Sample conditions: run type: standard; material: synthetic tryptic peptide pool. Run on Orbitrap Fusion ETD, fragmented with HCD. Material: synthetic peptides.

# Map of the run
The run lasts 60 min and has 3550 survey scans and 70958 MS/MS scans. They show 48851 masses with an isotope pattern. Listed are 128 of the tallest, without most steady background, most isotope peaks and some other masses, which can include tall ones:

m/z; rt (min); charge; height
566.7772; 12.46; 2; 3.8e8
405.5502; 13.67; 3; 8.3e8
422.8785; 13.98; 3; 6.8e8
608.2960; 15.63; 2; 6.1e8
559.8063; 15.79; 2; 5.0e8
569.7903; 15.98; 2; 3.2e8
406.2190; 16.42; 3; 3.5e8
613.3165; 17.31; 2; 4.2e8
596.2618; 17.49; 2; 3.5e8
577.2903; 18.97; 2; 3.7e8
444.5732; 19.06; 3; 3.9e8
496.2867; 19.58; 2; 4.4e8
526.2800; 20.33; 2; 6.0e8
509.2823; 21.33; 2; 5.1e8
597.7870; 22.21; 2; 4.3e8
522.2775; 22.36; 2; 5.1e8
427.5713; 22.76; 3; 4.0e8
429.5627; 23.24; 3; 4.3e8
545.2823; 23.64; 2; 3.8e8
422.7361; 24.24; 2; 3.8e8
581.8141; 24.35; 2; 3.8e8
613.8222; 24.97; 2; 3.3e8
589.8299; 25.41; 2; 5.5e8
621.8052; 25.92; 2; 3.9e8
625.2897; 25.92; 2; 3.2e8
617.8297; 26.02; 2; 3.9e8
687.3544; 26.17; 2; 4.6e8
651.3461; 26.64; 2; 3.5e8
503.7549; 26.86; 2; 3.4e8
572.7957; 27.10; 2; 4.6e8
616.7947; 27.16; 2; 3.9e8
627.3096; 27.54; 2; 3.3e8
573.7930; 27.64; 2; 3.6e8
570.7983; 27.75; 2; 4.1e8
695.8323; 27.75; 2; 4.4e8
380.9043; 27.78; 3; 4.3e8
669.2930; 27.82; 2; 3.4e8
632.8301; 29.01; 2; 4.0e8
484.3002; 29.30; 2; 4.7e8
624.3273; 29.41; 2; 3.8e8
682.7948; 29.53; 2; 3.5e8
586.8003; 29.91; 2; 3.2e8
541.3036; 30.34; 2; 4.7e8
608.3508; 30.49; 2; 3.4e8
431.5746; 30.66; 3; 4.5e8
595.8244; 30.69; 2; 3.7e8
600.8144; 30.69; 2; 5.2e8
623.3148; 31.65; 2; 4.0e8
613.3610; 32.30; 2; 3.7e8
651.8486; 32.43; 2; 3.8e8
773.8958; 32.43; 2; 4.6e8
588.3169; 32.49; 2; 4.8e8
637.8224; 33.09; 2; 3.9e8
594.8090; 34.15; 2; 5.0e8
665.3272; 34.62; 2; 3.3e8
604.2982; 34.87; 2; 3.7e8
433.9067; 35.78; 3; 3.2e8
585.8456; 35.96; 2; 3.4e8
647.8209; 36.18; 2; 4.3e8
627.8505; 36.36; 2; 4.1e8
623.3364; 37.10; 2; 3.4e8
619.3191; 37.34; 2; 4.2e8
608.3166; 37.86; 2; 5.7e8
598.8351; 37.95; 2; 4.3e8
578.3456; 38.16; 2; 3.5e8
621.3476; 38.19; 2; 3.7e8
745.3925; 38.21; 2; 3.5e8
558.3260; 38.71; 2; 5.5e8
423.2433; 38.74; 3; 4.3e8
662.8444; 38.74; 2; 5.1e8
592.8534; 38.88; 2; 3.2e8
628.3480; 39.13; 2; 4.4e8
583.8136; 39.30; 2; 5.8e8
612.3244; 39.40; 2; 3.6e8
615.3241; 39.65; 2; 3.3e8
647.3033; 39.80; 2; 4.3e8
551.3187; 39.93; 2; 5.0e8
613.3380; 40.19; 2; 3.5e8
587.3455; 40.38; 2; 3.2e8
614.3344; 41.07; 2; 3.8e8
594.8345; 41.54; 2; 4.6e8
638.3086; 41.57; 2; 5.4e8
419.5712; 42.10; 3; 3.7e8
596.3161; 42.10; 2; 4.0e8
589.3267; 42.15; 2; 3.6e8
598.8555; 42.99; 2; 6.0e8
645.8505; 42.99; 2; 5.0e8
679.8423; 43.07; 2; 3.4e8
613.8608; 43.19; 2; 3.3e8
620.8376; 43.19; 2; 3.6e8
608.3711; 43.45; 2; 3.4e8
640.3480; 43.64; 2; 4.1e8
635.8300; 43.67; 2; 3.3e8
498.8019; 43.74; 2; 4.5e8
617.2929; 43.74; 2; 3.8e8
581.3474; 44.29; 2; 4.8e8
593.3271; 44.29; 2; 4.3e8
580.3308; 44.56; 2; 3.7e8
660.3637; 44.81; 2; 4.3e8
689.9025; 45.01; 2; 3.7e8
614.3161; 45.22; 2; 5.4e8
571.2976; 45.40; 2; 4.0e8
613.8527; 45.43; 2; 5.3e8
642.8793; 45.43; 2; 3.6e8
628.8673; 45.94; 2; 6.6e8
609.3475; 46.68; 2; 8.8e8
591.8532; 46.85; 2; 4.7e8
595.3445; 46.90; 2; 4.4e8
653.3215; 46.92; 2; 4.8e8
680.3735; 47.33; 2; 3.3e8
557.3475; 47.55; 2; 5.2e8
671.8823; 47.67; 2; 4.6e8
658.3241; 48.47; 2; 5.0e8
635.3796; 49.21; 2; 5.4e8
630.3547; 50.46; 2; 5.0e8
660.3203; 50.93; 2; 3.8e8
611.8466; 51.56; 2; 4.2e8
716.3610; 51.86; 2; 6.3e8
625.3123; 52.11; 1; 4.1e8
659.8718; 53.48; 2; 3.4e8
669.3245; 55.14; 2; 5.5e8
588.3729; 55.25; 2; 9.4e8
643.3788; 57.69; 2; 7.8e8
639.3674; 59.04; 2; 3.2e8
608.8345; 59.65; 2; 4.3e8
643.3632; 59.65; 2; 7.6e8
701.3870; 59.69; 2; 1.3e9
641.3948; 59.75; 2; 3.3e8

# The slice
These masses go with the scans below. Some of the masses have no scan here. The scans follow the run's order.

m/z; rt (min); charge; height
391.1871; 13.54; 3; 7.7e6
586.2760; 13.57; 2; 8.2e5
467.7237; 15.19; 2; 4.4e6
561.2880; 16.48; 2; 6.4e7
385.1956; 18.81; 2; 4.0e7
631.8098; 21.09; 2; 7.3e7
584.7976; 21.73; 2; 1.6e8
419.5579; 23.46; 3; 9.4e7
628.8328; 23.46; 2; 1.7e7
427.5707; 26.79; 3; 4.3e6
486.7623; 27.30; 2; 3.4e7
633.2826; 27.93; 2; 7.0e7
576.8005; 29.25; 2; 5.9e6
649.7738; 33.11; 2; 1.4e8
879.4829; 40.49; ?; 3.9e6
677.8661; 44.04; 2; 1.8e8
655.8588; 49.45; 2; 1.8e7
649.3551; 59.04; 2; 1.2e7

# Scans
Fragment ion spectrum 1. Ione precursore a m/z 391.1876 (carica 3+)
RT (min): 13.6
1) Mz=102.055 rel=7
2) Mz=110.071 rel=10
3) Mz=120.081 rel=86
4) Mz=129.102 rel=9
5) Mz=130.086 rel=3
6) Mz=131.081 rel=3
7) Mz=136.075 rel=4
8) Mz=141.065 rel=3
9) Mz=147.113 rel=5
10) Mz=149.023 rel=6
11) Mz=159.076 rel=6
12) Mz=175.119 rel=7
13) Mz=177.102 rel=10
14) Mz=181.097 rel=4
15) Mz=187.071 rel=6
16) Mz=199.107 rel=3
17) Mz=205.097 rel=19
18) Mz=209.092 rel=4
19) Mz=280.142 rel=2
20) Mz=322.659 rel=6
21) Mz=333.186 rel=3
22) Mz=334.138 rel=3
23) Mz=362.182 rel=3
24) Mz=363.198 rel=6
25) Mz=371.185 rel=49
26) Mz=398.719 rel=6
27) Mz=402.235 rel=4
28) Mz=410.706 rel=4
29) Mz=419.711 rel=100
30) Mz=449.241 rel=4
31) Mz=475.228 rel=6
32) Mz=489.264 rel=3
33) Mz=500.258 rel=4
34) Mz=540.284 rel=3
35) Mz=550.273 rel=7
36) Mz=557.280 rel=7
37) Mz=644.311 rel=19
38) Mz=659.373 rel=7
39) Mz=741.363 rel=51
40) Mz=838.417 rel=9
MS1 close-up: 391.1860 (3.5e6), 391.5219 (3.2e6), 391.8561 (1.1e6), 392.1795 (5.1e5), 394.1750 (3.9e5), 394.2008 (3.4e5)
Marked peaks: 175.119 is y1 +R | 363.198 is y3 +ST | 500.258 is y4 +H | 557.280 is y5 +G | 644.311 is y6 +S | 322.659 is y6++ | 741.363 is y7 +P | 371.185 is y7++ | 838.417 is y8 +P | 419.711 is y8++ | 280.142 is y8+++ | 205.097 is b2 +FG | 334.138 is b3 +E | 362.182 is y7-H2O++ | 410.706 is y8-H2O++ | 475.228 is y9-H2O++ | 177.102 is a2 | 159.076 is int. GE-CO | 187.071 is int. GE | 102.055 is imm(E) | 110.071 is imm(H) | 120.081 is imm(F)
Proposed peptide: FGEPPSGHSTR
ID confidence: 99%

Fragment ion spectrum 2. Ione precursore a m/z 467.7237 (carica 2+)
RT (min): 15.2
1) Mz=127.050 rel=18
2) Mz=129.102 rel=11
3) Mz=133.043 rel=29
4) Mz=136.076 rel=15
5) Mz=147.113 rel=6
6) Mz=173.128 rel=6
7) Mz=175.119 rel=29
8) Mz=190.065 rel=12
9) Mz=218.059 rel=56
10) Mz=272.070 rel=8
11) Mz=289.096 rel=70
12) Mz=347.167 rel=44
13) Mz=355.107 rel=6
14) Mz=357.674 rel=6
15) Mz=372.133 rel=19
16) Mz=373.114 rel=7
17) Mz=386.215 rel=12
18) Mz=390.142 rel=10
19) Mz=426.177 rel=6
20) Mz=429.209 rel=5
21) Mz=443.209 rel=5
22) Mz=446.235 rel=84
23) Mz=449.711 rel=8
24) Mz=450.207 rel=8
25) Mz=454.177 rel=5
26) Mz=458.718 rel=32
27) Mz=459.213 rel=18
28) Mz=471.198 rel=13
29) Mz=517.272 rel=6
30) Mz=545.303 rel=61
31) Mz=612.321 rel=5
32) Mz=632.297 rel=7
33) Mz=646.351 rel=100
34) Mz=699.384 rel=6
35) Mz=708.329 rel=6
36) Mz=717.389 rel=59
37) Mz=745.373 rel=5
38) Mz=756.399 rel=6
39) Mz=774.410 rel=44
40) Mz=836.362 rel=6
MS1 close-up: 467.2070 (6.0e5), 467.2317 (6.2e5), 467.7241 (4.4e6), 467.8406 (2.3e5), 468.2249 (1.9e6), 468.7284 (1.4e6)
Marked peaks: 175.119 is y1 +R | 347.167 is y3 +GD | 446.235 is y4 +V | 545.303 is y5 +V | 646.351 is y6 +T | 717.389 is y7 +A | 774.410 is y8 +G | 218.059 is b2 +C(+57.02)G | 289.096 is b3 +A | 390.142 is b4 +T | 429.209 is y4-NH3 | 699.384 is y7-H2O | 756.399 is y8-H2O | 372.133 is b4-H2O | 471.198 is b5-H2O | 133.043 is a1 | 190.065 is a2 | 458.718 is precursor-H2O++ | 459.213 is precursor-NH3++
Proposed peptide: C(+57.02)GATVVGDR
ID confidence: 99%

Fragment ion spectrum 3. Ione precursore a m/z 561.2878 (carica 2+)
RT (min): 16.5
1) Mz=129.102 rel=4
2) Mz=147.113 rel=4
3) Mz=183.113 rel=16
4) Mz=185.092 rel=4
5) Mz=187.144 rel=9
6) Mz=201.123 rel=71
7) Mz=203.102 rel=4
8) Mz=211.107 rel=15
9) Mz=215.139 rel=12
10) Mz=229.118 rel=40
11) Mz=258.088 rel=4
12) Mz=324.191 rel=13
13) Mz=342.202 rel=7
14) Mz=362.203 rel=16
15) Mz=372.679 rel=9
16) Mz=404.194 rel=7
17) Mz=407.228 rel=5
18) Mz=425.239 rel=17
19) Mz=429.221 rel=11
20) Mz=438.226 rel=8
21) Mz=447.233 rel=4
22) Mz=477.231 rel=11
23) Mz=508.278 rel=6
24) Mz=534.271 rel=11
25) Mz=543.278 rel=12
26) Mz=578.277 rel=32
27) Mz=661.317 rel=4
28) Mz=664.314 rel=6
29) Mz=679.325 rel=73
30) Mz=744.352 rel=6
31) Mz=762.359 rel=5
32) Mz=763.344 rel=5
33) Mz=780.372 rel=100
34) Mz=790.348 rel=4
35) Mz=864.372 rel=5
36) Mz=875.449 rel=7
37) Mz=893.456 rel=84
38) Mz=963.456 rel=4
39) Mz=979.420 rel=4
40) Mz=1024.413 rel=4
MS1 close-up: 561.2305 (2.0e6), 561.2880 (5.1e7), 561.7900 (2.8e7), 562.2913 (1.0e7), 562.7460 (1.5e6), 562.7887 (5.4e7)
Marked peaks: 147.113 is y1 +K | 362.203 is y3 +SQ | 477.231 is y4 +D | 578.277 is y5 +T | 679.325 is y6 +T | 780.372 is y7 +T | 893.456 is y8 +L | 447.233 is y8++ | 229.118 is b2 +EV | 342.202 is b3 +L | 129.102 is y1-H2O | 661.317 is y6-H2O | 762.359 is y7-H2O | 763.344 is y7-NH3 | 875.449 is y8-H2O | 438.226 is y8-H2O++ | 211.107 is b2-H2O | 324.191 is b3-H2O | 425.239 is b4-H2O | 201.123 is a2 | 185.092 is int. TT-H2O | 187.144 is int. LT-CO | 203.102 is int. TT | 215.139 is int. LT
Proposed peptide: EVLTTTDSQK
ID confidence: 99%

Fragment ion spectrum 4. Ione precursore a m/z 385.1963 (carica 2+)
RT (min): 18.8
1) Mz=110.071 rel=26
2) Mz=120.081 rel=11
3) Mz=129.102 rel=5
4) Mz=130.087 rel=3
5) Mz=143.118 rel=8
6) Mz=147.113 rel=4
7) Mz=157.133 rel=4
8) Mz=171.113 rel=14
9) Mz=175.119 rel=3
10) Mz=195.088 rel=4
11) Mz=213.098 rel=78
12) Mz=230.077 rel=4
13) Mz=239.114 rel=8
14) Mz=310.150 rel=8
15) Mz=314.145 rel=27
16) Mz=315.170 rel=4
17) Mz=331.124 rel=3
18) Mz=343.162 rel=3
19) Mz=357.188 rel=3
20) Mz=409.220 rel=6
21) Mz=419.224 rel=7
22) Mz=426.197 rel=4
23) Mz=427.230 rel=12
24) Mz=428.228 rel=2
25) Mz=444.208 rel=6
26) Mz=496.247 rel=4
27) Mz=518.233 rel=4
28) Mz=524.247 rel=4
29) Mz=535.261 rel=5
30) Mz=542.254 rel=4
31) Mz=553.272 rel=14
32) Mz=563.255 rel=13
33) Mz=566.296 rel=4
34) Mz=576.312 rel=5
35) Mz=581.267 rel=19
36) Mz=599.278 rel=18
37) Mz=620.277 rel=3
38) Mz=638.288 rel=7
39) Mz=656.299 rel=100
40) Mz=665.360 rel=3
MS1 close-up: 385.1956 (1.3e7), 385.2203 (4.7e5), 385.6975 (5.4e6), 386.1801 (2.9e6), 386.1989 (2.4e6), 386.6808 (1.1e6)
Marked peaks: 213.098 is y2 +HG | 314.145 is y3 +T | 427.230 is y4 +L | 542.254 is y5 +D | 599.278 is y6 +G | 656.299 is y7 +G | 171.113 is b2 +IG | 343.162 is b4 +GD | 195.088 is y2-H2O | 409.220 is y4-H2O | 524.247 is y5-H2O | 581.267 is y6-H2O | 638.288 is y7-H2O | 143.118 is a2 | 315.170 is a4 | 230.077 is int. GGD | 239.114 is int. TH | 110.071 is imm(H) | 428.228 is y4 isotope
Proposed peptide: IGGDLTHG
ID confidence: 99%

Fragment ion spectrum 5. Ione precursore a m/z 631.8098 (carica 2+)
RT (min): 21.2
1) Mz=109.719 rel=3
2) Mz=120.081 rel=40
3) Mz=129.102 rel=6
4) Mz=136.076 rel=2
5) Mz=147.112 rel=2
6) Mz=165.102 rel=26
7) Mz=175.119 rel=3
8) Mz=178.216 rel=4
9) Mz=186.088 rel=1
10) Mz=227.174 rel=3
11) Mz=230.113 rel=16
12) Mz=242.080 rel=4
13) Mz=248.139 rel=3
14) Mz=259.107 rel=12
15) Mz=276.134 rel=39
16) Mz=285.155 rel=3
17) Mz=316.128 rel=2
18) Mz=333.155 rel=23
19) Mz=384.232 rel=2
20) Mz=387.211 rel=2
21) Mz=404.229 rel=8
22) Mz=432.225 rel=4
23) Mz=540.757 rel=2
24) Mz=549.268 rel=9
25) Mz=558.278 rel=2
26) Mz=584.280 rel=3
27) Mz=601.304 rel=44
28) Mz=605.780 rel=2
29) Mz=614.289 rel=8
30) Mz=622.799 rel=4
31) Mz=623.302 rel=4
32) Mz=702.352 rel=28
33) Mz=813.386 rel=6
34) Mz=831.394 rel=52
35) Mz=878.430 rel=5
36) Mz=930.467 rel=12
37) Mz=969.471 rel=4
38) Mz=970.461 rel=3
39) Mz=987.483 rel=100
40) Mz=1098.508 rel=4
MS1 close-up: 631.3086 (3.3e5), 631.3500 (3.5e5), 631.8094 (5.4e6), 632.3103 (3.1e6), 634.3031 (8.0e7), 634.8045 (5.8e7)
Marked peaks: 175.119 is y1 +R | 601.304 is y5 | 702.352 is y6 +T | 831.394 is y7 +E | 930.467 is y8 +V | 987.483 is y9 +G | 558.278 is y10++ +Q | 276.134 is b2 +FQ | 333.155 is b3 +G | 432.225 is b4 +V | 584.280 is y5-NH3 | 813.386 is y7-H2O | 969.471 is y9-H2O | 970.461 is y9-NH3 | 1098.508 is y10-NH3 | 549.268 is y10-H2O++ | 259.107 is b2-NH3 | 316.128 is b3-NH3 | 248.139 is a2 | 404.229 is a4 | 622.799 is precursor-H2O++ | 623.302 is precursor-NH3++ | 186.088 is int. QG | 285.155 is int. QGV | 120.081 is imm(F)
Proposed peptide: FQGVETPSQNR
ID confidence: 99%

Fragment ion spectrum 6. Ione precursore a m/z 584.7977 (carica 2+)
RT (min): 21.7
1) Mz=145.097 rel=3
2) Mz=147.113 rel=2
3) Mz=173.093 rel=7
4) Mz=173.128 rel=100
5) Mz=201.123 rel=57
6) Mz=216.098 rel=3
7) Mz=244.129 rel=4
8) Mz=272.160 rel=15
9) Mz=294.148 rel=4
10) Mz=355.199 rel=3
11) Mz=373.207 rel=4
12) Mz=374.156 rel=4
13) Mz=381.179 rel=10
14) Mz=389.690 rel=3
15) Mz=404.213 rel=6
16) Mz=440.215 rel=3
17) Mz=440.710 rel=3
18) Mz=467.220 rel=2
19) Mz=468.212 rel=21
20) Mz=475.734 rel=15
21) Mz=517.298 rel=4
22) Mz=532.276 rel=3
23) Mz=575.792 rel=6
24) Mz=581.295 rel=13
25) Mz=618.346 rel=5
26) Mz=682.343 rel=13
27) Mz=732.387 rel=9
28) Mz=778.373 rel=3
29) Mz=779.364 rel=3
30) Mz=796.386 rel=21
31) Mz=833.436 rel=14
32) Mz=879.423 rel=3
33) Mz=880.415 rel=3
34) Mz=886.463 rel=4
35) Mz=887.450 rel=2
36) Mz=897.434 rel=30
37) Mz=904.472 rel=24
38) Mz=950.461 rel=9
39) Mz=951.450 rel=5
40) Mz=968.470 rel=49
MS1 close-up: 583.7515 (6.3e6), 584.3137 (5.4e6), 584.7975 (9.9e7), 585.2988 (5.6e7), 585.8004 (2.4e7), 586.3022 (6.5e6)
Marked peaks: 147.113 is y1 +K | 294.148 is y2 +M(+15.99) | 381.179 is y3 +S | 468.212 is y4 +S | 581.295 is y5 +L | 682.343 is y6 +T | 796.386 is y7 +N | 897.434 is y8 +T | 968.470 is y9 +A | 201.123 is b2 +SL | 272.160 is b3 +A | 373.207 is b4 +T | 404.213 is y4-CH4SO | 517.298 is y5-CH4SO | 618.346 is y6-CH4SO | 732.387 is y7-CH4SO | 778.373 is y7-H2O | 779.364 is y7-NH3 | 389.690 is y7-H2O++ | 833.436 is y8-CH4SO | 879.423 is y8-H2O | 440.215 is y8-H2O++ | 440.710 is y8-NH3++ | 904.472 is y9-CH4SO | 950.461 is y9-H2O | 951.450 is y9-NH3 | 475.734 is y9-H2O++ | 532.276 is y10-H2O++ | 355.199 is b4-H2O | 173.128 is a2 | 575.792 is precursor-H2O++ | 145.097 is int. AT-CO | 173.093 is int. AT | 216.098 is int. TN | 880.415 is y8-H2O isotope
Proposed peptide: SLATNTLSSM(+15.99)K
ID confidence: 99%

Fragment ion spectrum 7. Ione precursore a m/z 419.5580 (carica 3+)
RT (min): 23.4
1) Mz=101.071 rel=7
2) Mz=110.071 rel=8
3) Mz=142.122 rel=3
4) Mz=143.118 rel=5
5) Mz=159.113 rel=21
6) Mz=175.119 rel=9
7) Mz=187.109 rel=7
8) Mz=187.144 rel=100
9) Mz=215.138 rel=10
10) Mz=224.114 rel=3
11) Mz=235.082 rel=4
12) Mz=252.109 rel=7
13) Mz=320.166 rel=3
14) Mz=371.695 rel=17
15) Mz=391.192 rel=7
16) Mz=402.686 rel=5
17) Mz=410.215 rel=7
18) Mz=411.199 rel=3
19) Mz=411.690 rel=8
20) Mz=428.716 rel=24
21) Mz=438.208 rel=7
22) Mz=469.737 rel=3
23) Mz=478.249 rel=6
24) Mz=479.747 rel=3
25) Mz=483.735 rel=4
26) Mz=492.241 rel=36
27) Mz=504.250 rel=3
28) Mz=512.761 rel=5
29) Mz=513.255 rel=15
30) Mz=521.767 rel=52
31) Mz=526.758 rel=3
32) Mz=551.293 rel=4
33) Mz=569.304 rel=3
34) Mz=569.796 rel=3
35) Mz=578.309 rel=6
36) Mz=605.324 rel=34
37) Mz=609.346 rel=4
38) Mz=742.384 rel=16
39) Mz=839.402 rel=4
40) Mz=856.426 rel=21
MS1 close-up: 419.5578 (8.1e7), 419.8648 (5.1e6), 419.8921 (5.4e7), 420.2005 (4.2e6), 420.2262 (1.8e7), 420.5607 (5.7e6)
Marked peaks: 175.119 is y1 +R | 391.192 is y3 +SE | 492.241 is y4 +T | 605.324 is y5 +L | 742.384 is y6 +H | 371.695 is y6++ | 856.426 is y7 +N | 428.716 is y7++ | 478.249 is y8++ +V | 521.767 is y9++ +S | 578.309 is y10++ +L | 215.138 is b2 +TL | 839.402 is y7-NH3 | 469.737 is y8-NH3++ | 512.761 is y9-H2O++ | 513.255 is y9-NH3++ | 569.304 is y10-H2O++ | 569.796 is y10-NH3++ | 187.144 is a2 | 159.113 is int. SV-CO | 187.109 is int. SV | 224.114 is int. NH-CO | 252.109 is int. NH | 438.208 is int. SVNH | 110.071 is imm(H)
Proposed peptide: TLSVNHLTSER
ID confidence: 99%

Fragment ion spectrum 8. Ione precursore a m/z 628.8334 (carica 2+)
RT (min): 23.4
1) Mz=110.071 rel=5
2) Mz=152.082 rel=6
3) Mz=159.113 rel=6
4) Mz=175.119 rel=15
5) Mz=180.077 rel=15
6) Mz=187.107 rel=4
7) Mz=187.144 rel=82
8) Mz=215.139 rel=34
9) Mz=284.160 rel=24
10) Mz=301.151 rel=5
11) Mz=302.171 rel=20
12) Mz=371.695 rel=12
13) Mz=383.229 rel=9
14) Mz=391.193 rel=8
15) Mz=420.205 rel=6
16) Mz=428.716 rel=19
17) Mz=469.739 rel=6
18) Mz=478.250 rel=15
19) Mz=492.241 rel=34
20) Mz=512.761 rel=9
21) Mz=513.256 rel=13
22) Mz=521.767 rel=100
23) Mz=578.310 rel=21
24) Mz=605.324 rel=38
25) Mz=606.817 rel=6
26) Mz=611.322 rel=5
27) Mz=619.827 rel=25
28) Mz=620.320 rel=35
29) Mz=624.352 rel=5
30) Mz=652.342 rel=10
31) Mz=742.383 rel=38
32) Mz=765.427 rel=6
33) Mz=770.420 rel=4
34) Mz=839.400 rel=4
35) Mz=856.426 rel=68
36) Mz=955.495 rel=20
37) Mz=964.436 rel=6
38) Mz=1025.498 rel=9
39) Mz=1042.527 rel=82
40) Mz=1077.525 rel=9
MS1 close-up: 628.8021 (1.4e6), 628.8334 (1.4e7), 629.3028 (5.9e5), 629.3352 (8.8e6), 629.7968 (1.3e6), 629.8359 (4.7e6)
Same neutral mass as scan 7, at another charge and at about the same time. Recurring here: scan 7's y5, y6, y6++, y7, y7++, y8++, y9++ and y10++.
Marked peaks: 175.119 is y1 +R | 391.193 is y3 +SE | 492.241 is y4 +T | 605.324 is y5 +L | 742.383 is y6 +H | 371.695 is y6++ | 856.426 is y7 +N | 428.716 is y7++ | 955.495 is y8 +V | 478.250 is y8++ | 1042.527 is y9 +S | 521.767 is y9++ | 578.310 is y10++ +L | 215.139 is b2 +TL | 302.171 is b3 +S | 652.342 is b6 +VNH | 765.427 is b7 +L | 839.400 is y7-NH3 | 420.205 is y7-NH3++ | 469.739 is y8-NH3++ | 1025.498 is y9-NH3 | 512.761 is y9-H2O++ | 513.256 is y9-NH3++ | 284.160 is b3-H2O | 187.144 is a2 | 624.352 is a6 | 619.827 is precursor-H2O++ | 620.320 is precursor-NH3++ | 159.113 is int. SV-CO | 187.107 is int. SV | 301.151 is int. SVN | 110.071 is imm(H)
Proposed peptide: TLSVNHLTSER
ID confidence: 99%

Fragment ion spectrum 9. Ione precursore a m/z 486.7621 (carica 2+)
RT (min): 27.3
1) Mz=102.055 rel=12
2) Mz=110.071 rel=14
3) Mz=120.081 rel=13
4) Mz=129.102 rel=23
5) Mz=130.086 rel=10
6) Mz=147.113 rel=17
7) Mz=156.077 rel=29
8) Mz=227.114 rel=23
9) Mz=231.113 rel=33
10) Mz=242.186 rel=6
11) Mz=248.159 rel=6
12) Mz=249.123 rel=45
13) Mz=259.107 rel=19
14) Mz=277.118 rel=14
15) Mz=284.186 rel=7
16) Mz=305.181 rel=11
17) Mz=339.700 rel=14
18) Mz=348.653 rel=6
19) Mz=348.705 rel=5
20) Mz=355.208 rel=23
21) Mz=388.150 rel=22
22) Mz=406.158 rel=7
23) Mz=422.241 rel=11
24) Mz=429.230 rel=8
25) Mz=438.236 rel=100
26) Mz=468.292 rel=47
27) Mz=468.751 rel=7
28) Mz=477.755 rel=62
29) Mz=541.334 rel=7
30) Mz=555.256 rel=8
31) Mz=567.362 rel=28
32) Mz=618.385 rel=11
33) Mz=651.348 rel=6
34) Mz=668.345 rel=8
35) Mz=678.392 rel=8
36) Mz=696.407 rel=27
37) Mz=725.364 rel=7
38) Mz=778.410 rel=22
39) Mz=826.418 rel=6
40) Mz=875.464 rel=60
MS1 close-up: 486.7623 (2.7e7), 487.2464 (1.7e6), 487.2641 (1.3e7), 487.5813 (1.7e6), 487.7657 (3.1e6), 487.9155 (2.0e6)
Marked peaks: 156.077 is y1 +H | 227.114 is y2 +A | 355.208 is y3 +K | 468.292 is y4 +L | 567.362 is y5 +V | 284.186 is y5++ | 696.407 is y6 +E | 348.705 is y6++ | 422.241 is y7++ +F | 277.118 is b2 +EF | 406.158 is b3 +E | 678.392 is y6-H2O | 339.700 is y6-H2O++ | 259.107 is b2-H2O | 388.150 is b3-H2O | 102.055 is a1 | 249.123 is a2 | 477.755 is precursor-H2O++ | 242.186 is int. LK | 110.071 is imm(H) | 120.081 is imm(F)
Proposed peptide: EFEVLKAH
ID confidence: 99%

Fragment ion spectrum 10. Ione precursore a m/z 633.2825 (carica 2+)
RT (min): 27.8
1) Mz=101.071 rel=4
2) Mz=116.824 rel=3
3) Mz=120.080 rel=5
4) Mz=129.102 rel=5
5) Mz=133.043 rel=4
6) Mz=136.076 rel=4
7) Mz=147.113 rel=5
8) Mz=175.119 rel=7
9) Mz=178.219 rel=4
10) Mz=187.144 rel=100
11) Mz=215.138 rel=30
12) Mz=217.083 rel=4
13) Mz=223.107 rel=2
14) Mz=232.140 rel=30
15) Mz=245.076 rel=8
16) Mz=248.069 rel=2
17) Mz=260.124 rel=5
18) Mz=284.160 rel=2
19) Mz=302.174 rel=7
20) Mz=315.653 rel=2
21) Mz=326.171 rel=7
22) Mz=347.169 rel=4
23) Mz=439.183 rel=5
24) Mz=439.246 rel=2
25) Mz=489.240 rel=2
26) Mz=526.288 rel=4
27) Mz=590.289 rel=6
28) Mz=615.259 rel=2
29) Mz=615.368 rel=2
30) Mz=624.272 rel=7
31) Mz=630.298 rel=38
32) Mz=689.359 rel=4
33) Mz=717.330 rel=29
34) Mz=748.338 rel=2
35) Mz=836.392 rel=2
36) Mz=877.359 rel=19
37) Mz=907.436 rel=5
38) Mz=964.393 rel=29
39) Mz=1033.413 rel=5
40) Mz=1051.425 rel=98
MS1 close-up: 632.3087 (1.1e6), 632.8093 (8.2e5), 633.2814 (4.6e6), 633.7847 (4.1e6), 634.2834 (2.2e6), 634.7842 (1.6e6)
Marked peaks: 175.119 is y1 +R | 232.140 is y2 +G | 347.169 is y3 +D | 630.298 is y5 +PW | 315.653 is y5++ | 717.330 is y6 +S | 877.359 is y7 +C(+57.02) | 439.183 is y7++ | 964.393 is y8 +S | 1051.425 is y9 +S | 215.138 is b2 +TL | 302.174 is b3 +S | 1033.413 is y9-H2O | 284.160 is b3-H2O | 187.144 is a2 | 624.272 is precursor-H2O++ | 248.069 is int. SC(+57.02) | 133.043 is imm(C(cam))
Proposed peptide: TLSSC(+57.02)SPWDGR
ID confidence: 99%

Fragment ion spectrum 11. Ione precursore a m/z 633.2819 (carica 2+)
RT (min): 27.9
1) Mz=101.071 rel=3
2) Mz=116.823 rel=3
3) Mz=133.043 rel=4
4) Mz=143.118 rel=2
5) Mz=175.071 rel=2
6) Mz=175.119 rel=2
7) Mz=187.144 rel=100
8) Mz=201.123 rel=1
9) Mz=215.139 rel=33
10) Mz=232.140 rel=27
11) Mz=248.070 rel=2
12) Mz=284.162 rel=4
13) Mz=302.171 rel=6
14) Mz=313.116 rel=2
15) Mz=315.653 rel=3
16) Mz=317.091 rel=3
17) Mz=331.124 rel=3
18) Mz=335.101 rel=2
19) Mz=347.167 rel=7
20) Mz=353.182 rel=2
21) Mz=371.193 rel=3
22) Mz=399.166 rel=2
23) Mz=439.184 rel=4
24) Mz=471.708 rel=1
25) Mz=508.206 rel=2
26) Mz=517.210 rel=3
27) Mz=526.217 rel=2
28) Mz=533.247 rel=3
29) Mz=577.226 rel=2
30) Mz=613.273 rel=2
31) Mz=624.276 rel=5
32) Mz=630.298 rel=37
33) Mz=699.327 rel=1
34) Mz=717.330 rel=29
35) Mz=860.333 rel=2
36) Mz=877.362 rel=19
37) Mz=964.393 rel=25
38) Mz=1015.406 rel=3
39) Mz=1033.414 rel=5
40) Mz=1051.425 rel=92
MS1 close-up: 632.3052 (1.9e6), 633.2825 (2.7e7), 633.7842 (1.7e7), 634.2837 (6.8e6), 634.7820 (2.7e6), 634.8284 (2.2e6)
Same precursor as scan 10 and at about the same time. The peaks in common include that scan's y3, y5, y5++, y6, y7, y7++, y8 and y9.
Marked peaks: 175.119 is y1 +R | 232.140 is y2 +G | 347.167 is y3 +D | 533.247 is y4 +W | 630.298 is y5 +P | 315.653 is y5++ | 717.330 is y6 +S | 877.362 is y7 +C(+57.02) | 439.184 is y7++ | 964.393 is y8 +S | 1051.425 is y9 +S | 526.217 is y9++ | 215.139 is b2 +TL | 302.171 is b3 +S | 613.273 is y5-NH3 | 860.333 is y7-NH3 | 1033.414 is y9-H2O | 517.210 is y9-H2O++ | 284.162 is b3-H2O | 371.193 is b4-H2O | 187.144 is a2 | 624.276 is precursor-H2O++ | 175.071 is int. SS | 201.123 is int. LS | 248.070 is int. SC(+57.02) | 317.091 is int. SSC(+57.02)-H2O | 335.101 is int. SSC(+57.02) | 399.166 is int. PWD | 133.043 is imm(C(cam))
Proposed peptide: TLSSC(+57.02)SPWDGR
ID confidence: 99%

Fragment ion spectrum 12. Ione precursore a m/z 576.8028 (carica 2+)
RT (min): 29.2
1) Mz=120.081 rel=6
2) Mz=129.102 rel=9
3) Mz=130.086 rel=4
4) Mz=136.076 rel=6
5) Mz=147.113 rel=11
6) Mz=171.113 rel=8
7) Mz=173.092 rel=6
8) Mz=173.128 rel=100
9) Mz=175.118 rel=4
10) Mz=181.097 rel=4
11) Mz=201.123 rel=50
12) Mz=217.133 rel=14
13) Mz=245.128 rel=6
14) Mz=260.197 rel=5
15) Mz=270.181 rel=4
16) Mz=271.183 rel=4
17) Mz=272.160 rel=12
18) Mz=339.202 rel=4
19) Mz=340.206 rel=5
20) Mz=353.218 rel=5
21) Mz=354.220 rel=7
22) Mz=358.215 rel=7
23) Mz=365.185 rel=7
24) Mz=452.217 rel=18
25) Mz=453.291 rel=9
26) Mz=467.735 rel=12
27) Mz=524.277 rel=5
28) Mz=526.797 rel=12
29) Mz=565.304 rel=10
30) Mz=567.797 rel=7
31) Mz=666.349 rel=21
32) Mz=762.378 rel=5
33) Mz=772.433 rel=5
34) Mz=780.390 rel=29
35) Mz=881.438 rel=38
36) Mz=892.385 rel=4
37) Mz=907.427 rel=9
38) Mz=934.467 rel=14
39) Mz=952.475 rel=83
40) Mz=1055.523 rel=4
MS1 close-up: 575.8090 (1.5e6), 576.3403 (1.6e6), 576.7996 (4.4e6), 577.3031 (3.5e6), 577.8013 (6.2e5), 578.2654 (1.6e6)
Against scan 6, the neutral mass is about 15.99 Da lighter. Shared peaks include that scan's b2, b3 and y1. Moved by the same mass: scan 6's y3 to 365.185, y4 to 452.217, y5 to 565.304, y6 to 666.349, y7 to 780.390.
Marked peaks: 147.113 is y1 +K | 365.185 is y3 +SM | 452.217 is y4 +S | 565.304 is y5 +L | 666.349 is y6 +T | 780.390 is y7 +N | 881.438 is y8 +T | 952.475 is y9 +A | 201.123 is b2 +SL | 272.160 is b3 +A | 129.102 is y1-H2O | 130.086 is y1-NH3 | 762.378 is y7-H2O | 934.467 is y9-H2O | 467.735 is y9-H2O++ | 524.277 is y10-H2O++ | 173.128 is a2 | 567.797 is precursor-H2O++ | 173.092 is int. AT
Proposed peptide: SLATNTLSSMK
ID confidence: 99%

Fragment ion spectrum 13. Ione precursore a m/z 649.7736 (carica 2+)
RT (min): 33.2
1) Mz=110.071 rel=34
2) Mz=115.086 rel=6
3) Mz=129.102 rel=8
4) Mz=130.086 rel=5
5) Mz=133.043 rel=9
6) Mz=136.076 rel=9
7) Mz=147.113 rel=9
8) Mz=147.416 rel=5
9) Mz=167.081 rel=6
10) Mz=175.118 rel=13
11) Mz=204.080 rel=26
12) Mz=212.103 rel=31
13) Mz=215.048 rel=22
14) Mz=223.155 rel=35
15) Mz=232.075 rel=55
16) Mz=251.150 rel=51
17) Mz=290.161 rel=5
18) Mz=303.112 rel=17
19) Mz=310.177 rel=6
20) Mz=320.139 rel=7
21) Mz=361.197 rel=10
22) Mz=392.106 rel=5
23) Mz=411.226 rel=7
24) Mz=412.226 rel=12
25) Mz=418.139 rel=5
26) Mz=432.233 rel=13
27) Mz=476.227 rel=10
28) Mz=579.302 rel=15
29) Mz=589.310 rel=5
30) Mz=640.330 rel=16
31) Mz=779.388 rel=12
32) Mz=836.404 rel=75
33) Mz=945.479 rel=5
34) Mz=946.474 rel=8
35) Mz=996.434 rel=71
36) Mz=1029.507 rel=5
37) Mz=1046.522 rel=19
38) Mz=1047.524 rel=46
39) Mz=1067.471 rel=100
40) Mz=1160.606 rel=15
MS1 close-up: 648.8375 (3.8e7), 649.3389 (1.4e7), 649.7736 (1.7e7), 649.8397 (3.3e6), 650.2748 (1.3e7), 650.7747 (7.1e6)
Marked peaks: 175.118 is y1 +R | 361.197 is y2 +W | 432.233 is y3 +A | 579.302 is y4 +F | 779.388 is y6 +EA | 836.404 is y7 +G | 996.434 is y8 +C(+57.02) | 1067.471 is y9 +A | 232.075 is b2 +AC(+57.02) | 303.112 is b3 +A | 204.080 is a2 | 392.106 is int. C(+57.02)AC(+57.02) | 418.139 is int. AC(+57.02)GE | 476.227 is int. AFAW | 133.043 is imm(C(cam))
Proposed peptide: AC(+57.02)AC(+57.02)GEAFAWR
ID confidence: 99%

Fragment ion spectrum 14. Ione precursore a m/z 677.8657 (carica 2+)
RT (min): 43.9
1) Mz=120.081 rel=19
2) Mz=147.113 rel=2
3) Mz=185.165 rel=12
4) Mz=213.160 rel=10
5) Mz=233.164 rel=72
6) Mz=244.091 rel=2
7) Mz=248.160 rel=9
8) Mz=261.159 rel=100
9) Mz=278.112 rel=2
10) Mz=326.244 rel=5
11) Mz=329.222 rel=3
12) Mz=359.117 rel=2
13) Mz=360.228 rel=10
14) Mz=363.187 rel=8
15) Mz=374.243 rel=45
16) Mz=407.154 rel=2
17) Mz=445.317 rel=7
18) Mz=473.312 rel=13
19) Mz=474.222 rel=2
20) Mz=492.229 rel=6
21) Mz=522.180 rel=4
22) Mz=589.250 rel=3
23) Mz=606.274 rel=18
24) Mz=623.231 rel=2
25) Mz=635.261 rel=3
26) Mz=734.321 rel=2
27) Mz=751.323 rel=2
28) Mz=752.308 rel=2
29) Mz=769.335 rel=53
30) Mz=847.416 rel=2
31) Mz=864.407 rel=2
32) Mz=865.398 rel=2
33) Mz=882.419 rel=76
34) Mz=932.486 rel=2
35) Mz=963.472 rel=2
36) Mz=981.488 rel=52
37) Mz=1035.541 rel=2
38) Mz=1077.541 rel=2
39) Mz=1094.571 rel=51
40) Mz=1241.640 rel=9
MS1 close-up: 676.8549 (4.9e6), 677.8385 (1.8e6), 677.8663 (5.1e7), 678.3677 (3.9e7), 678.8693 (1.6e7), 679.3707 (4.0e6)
Marked peaks: 147.113 is y1 +K | 248.160 is y2 +T | 363.187 is y3 +D | 492.229 is y4 +E | 606.274 is y5 +N | 769.335 is y6 +Y | 882.419 is y7 +I | 981.488 is y8 +V | 1094.571 is y9 +L | 1241.640 is y10 +F | 261.159 is b2 +IF | 374.243 is b3 +L | 473.312 is b4 +V | 474.222 is y4-H2O | 589.250 is y5-NH3 | 751.323 is y6-H2O | 752.308 is y6-NH3 | 864.407 is y7-H2O | 865.398 is y7-NH3 | 963.472 is y8-H2O | 1077.541 is y9-NH3 | 233.164 is a2 | 445.317 is a4 | 185.165 is int. LV-CO | 213.160 is int. LV | 244.091 is int. NE | 278.112 is int. YN | 326.244 is int. LVI | 359.117 is int. NED | 360.228 is int. FLV | 407.154 is int. YNE | 522.180 is int. YNED | 120.081 is imm(F)
Proposed peptide: IFLVIYNEDTK
ID confidence: 99%

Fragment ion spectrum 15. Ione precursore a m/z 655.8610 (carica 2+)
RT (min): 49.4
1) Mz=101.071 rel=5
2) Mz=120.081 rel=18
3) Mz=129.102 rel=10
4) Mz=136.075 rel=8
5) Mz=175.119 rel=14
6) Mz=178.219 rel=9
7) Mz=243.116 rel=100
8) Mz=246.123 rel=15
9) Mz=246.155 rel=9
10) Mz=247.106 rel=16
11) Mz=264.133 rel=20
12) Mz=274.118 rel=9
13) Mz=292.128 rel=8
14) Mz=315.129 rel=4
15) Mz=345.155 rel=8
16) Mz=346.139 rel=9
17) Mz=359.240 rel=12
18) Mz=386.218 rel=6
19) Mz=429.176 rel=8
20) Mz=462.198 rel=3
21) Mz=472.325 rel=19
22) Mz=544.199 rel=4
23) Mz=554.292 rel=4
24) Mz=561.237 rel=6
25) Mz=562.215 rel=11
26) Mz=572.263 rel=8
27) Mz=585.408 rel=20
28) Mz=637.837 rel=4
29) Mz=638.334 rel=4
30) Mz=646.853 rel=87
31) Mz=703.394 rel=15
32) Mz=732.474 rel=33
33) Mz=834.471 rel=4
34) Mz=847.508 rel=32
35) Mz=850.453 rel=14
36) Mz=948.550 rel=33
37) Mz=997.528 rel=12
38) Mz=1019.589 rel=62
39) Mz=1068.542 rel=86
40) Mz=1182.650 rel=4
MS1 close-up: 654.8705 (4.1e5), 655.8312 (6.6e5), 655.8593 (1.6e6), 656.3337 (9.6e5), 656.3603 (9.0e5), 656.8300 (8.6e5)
Marked peaks: 175.119 is y1 +R | 246.155 is y2 +A | 359.240 is y3 +L | 472.325 is y4 +L | 585.408 is y5 +L | 732.474 is y6 +F | 847.508 is y7 +D | 948.550 is y8 +T | 1019.589 is y9 +A | 1182.650 is y10 +Y | 292.128 is b2 +QY | 274.118 is b2-H2O | 345.155 is b3-H2O | 346.139 is b3-NH3 | 561.237 is b5-H2O | 562.215 is b5-NH3 | 101.071 is a1 | 264.133 is a2 | 646.853 is precursor-H2O++ | 120.081 is imm(F) | 136.075 is imm(Y)
Proposed peptide: QYATDFLLLAR
ID confidence: 99%
Probable co-eluting peptide: DAQFFGLC(+57.02)VVR, charge 2, m/z 656.33; its peaks: 315.129 is b3 | 462.198 is b4 | 703.394 is y6 | 850.453 is y7 | 997.528 is y8

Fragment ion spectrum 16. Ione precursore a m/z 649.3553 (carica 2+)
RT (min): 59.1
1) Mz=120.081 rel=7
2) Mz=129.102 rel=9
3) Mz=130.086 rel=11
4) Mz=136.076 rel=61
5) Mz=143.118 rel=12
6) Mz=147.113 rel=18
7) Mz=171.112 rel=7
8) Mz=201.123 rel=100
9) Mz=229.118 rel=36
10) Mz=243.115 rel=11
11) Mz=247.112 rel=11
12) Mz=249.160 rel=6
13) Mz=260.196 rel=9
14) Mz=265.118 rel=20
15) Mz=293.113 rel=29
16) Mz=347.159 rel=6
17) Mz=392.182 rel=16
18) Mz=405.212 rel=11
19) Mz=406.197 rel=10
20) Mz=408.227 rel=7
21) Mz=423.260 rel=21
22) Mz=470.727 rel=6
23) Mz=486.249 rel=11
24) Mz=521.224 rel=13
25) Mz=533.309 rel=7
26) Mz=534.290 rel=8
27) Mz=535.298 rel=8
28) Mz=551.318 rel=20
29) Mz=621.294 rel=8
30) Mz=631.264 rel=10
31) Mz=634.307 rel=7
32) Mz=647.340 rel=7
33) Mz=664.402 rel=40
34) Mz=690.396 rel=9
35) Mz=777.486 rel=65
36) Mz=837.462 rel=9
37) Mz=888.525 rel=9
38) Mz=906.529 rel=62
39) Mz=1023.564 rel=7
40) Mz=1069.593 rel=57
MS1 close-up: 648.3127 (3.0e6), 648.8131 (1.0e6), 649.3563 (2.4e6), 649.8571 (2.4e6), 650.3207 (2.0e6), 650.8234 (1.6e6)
Marked peaks: 147.113 is y1 +K | 260.196 is y2 +I | 423.260 is y3 +Y | 551.318 is y4 +Q | 664.402 is y5 +I | 1069.593 is y8 +ELY | 535.298 is y8++ | 229.118 is b2 +ID | 634.307 is b5 +ELY | 129.102 is y1-H2O | 130.086 is y1-NH3 | 533.309 is y4-H2O | 534.290 is y4-NH3 | 201.123 is a2 | 405.212 is int. YIQ | 406.197 is int. ELY | 521.224 is int. DELY | 136.076 is imm(Y)
Proposed peptide: IDELYIQYIK
ID confidence: 60%
Close rivals: IDEYLIQYIK, 35%
These differ by one swap of neighbours.

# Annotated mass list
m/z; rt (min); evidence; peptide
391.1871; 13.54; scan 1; FGEPPSGHSTR
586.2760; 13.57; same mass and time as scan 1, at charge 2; FGEPPSGHSTR
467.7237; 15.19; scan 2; C(+57.02)GATVVGDR
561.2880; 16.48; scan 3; EVLTTTDSQK
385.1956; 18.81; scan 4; IGGDLTHG
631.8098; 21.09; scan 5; FQGVETPSQNR
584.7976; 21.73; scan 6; SLATNTLSSM(+15.99)K
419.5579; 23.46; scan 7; TLSVNHLTSER
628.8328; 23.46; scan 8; TLSVNHLTSER
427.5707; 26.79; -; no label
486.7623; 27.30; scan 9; EFEVLKAH
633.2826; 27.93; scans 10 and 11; TLSSC(+57.02)SPWDGR
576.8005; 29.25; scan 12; SLATNTLSSMK
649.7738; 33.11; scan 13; AC(+57.02)AC(+57.02)GEAFAWR
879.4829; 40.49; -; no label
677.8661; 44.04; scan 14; IFLVIYNEDTK
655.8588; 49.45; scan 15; QYATDFLLLAR
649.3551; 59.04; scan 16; IDELYIQYIK (uncertain)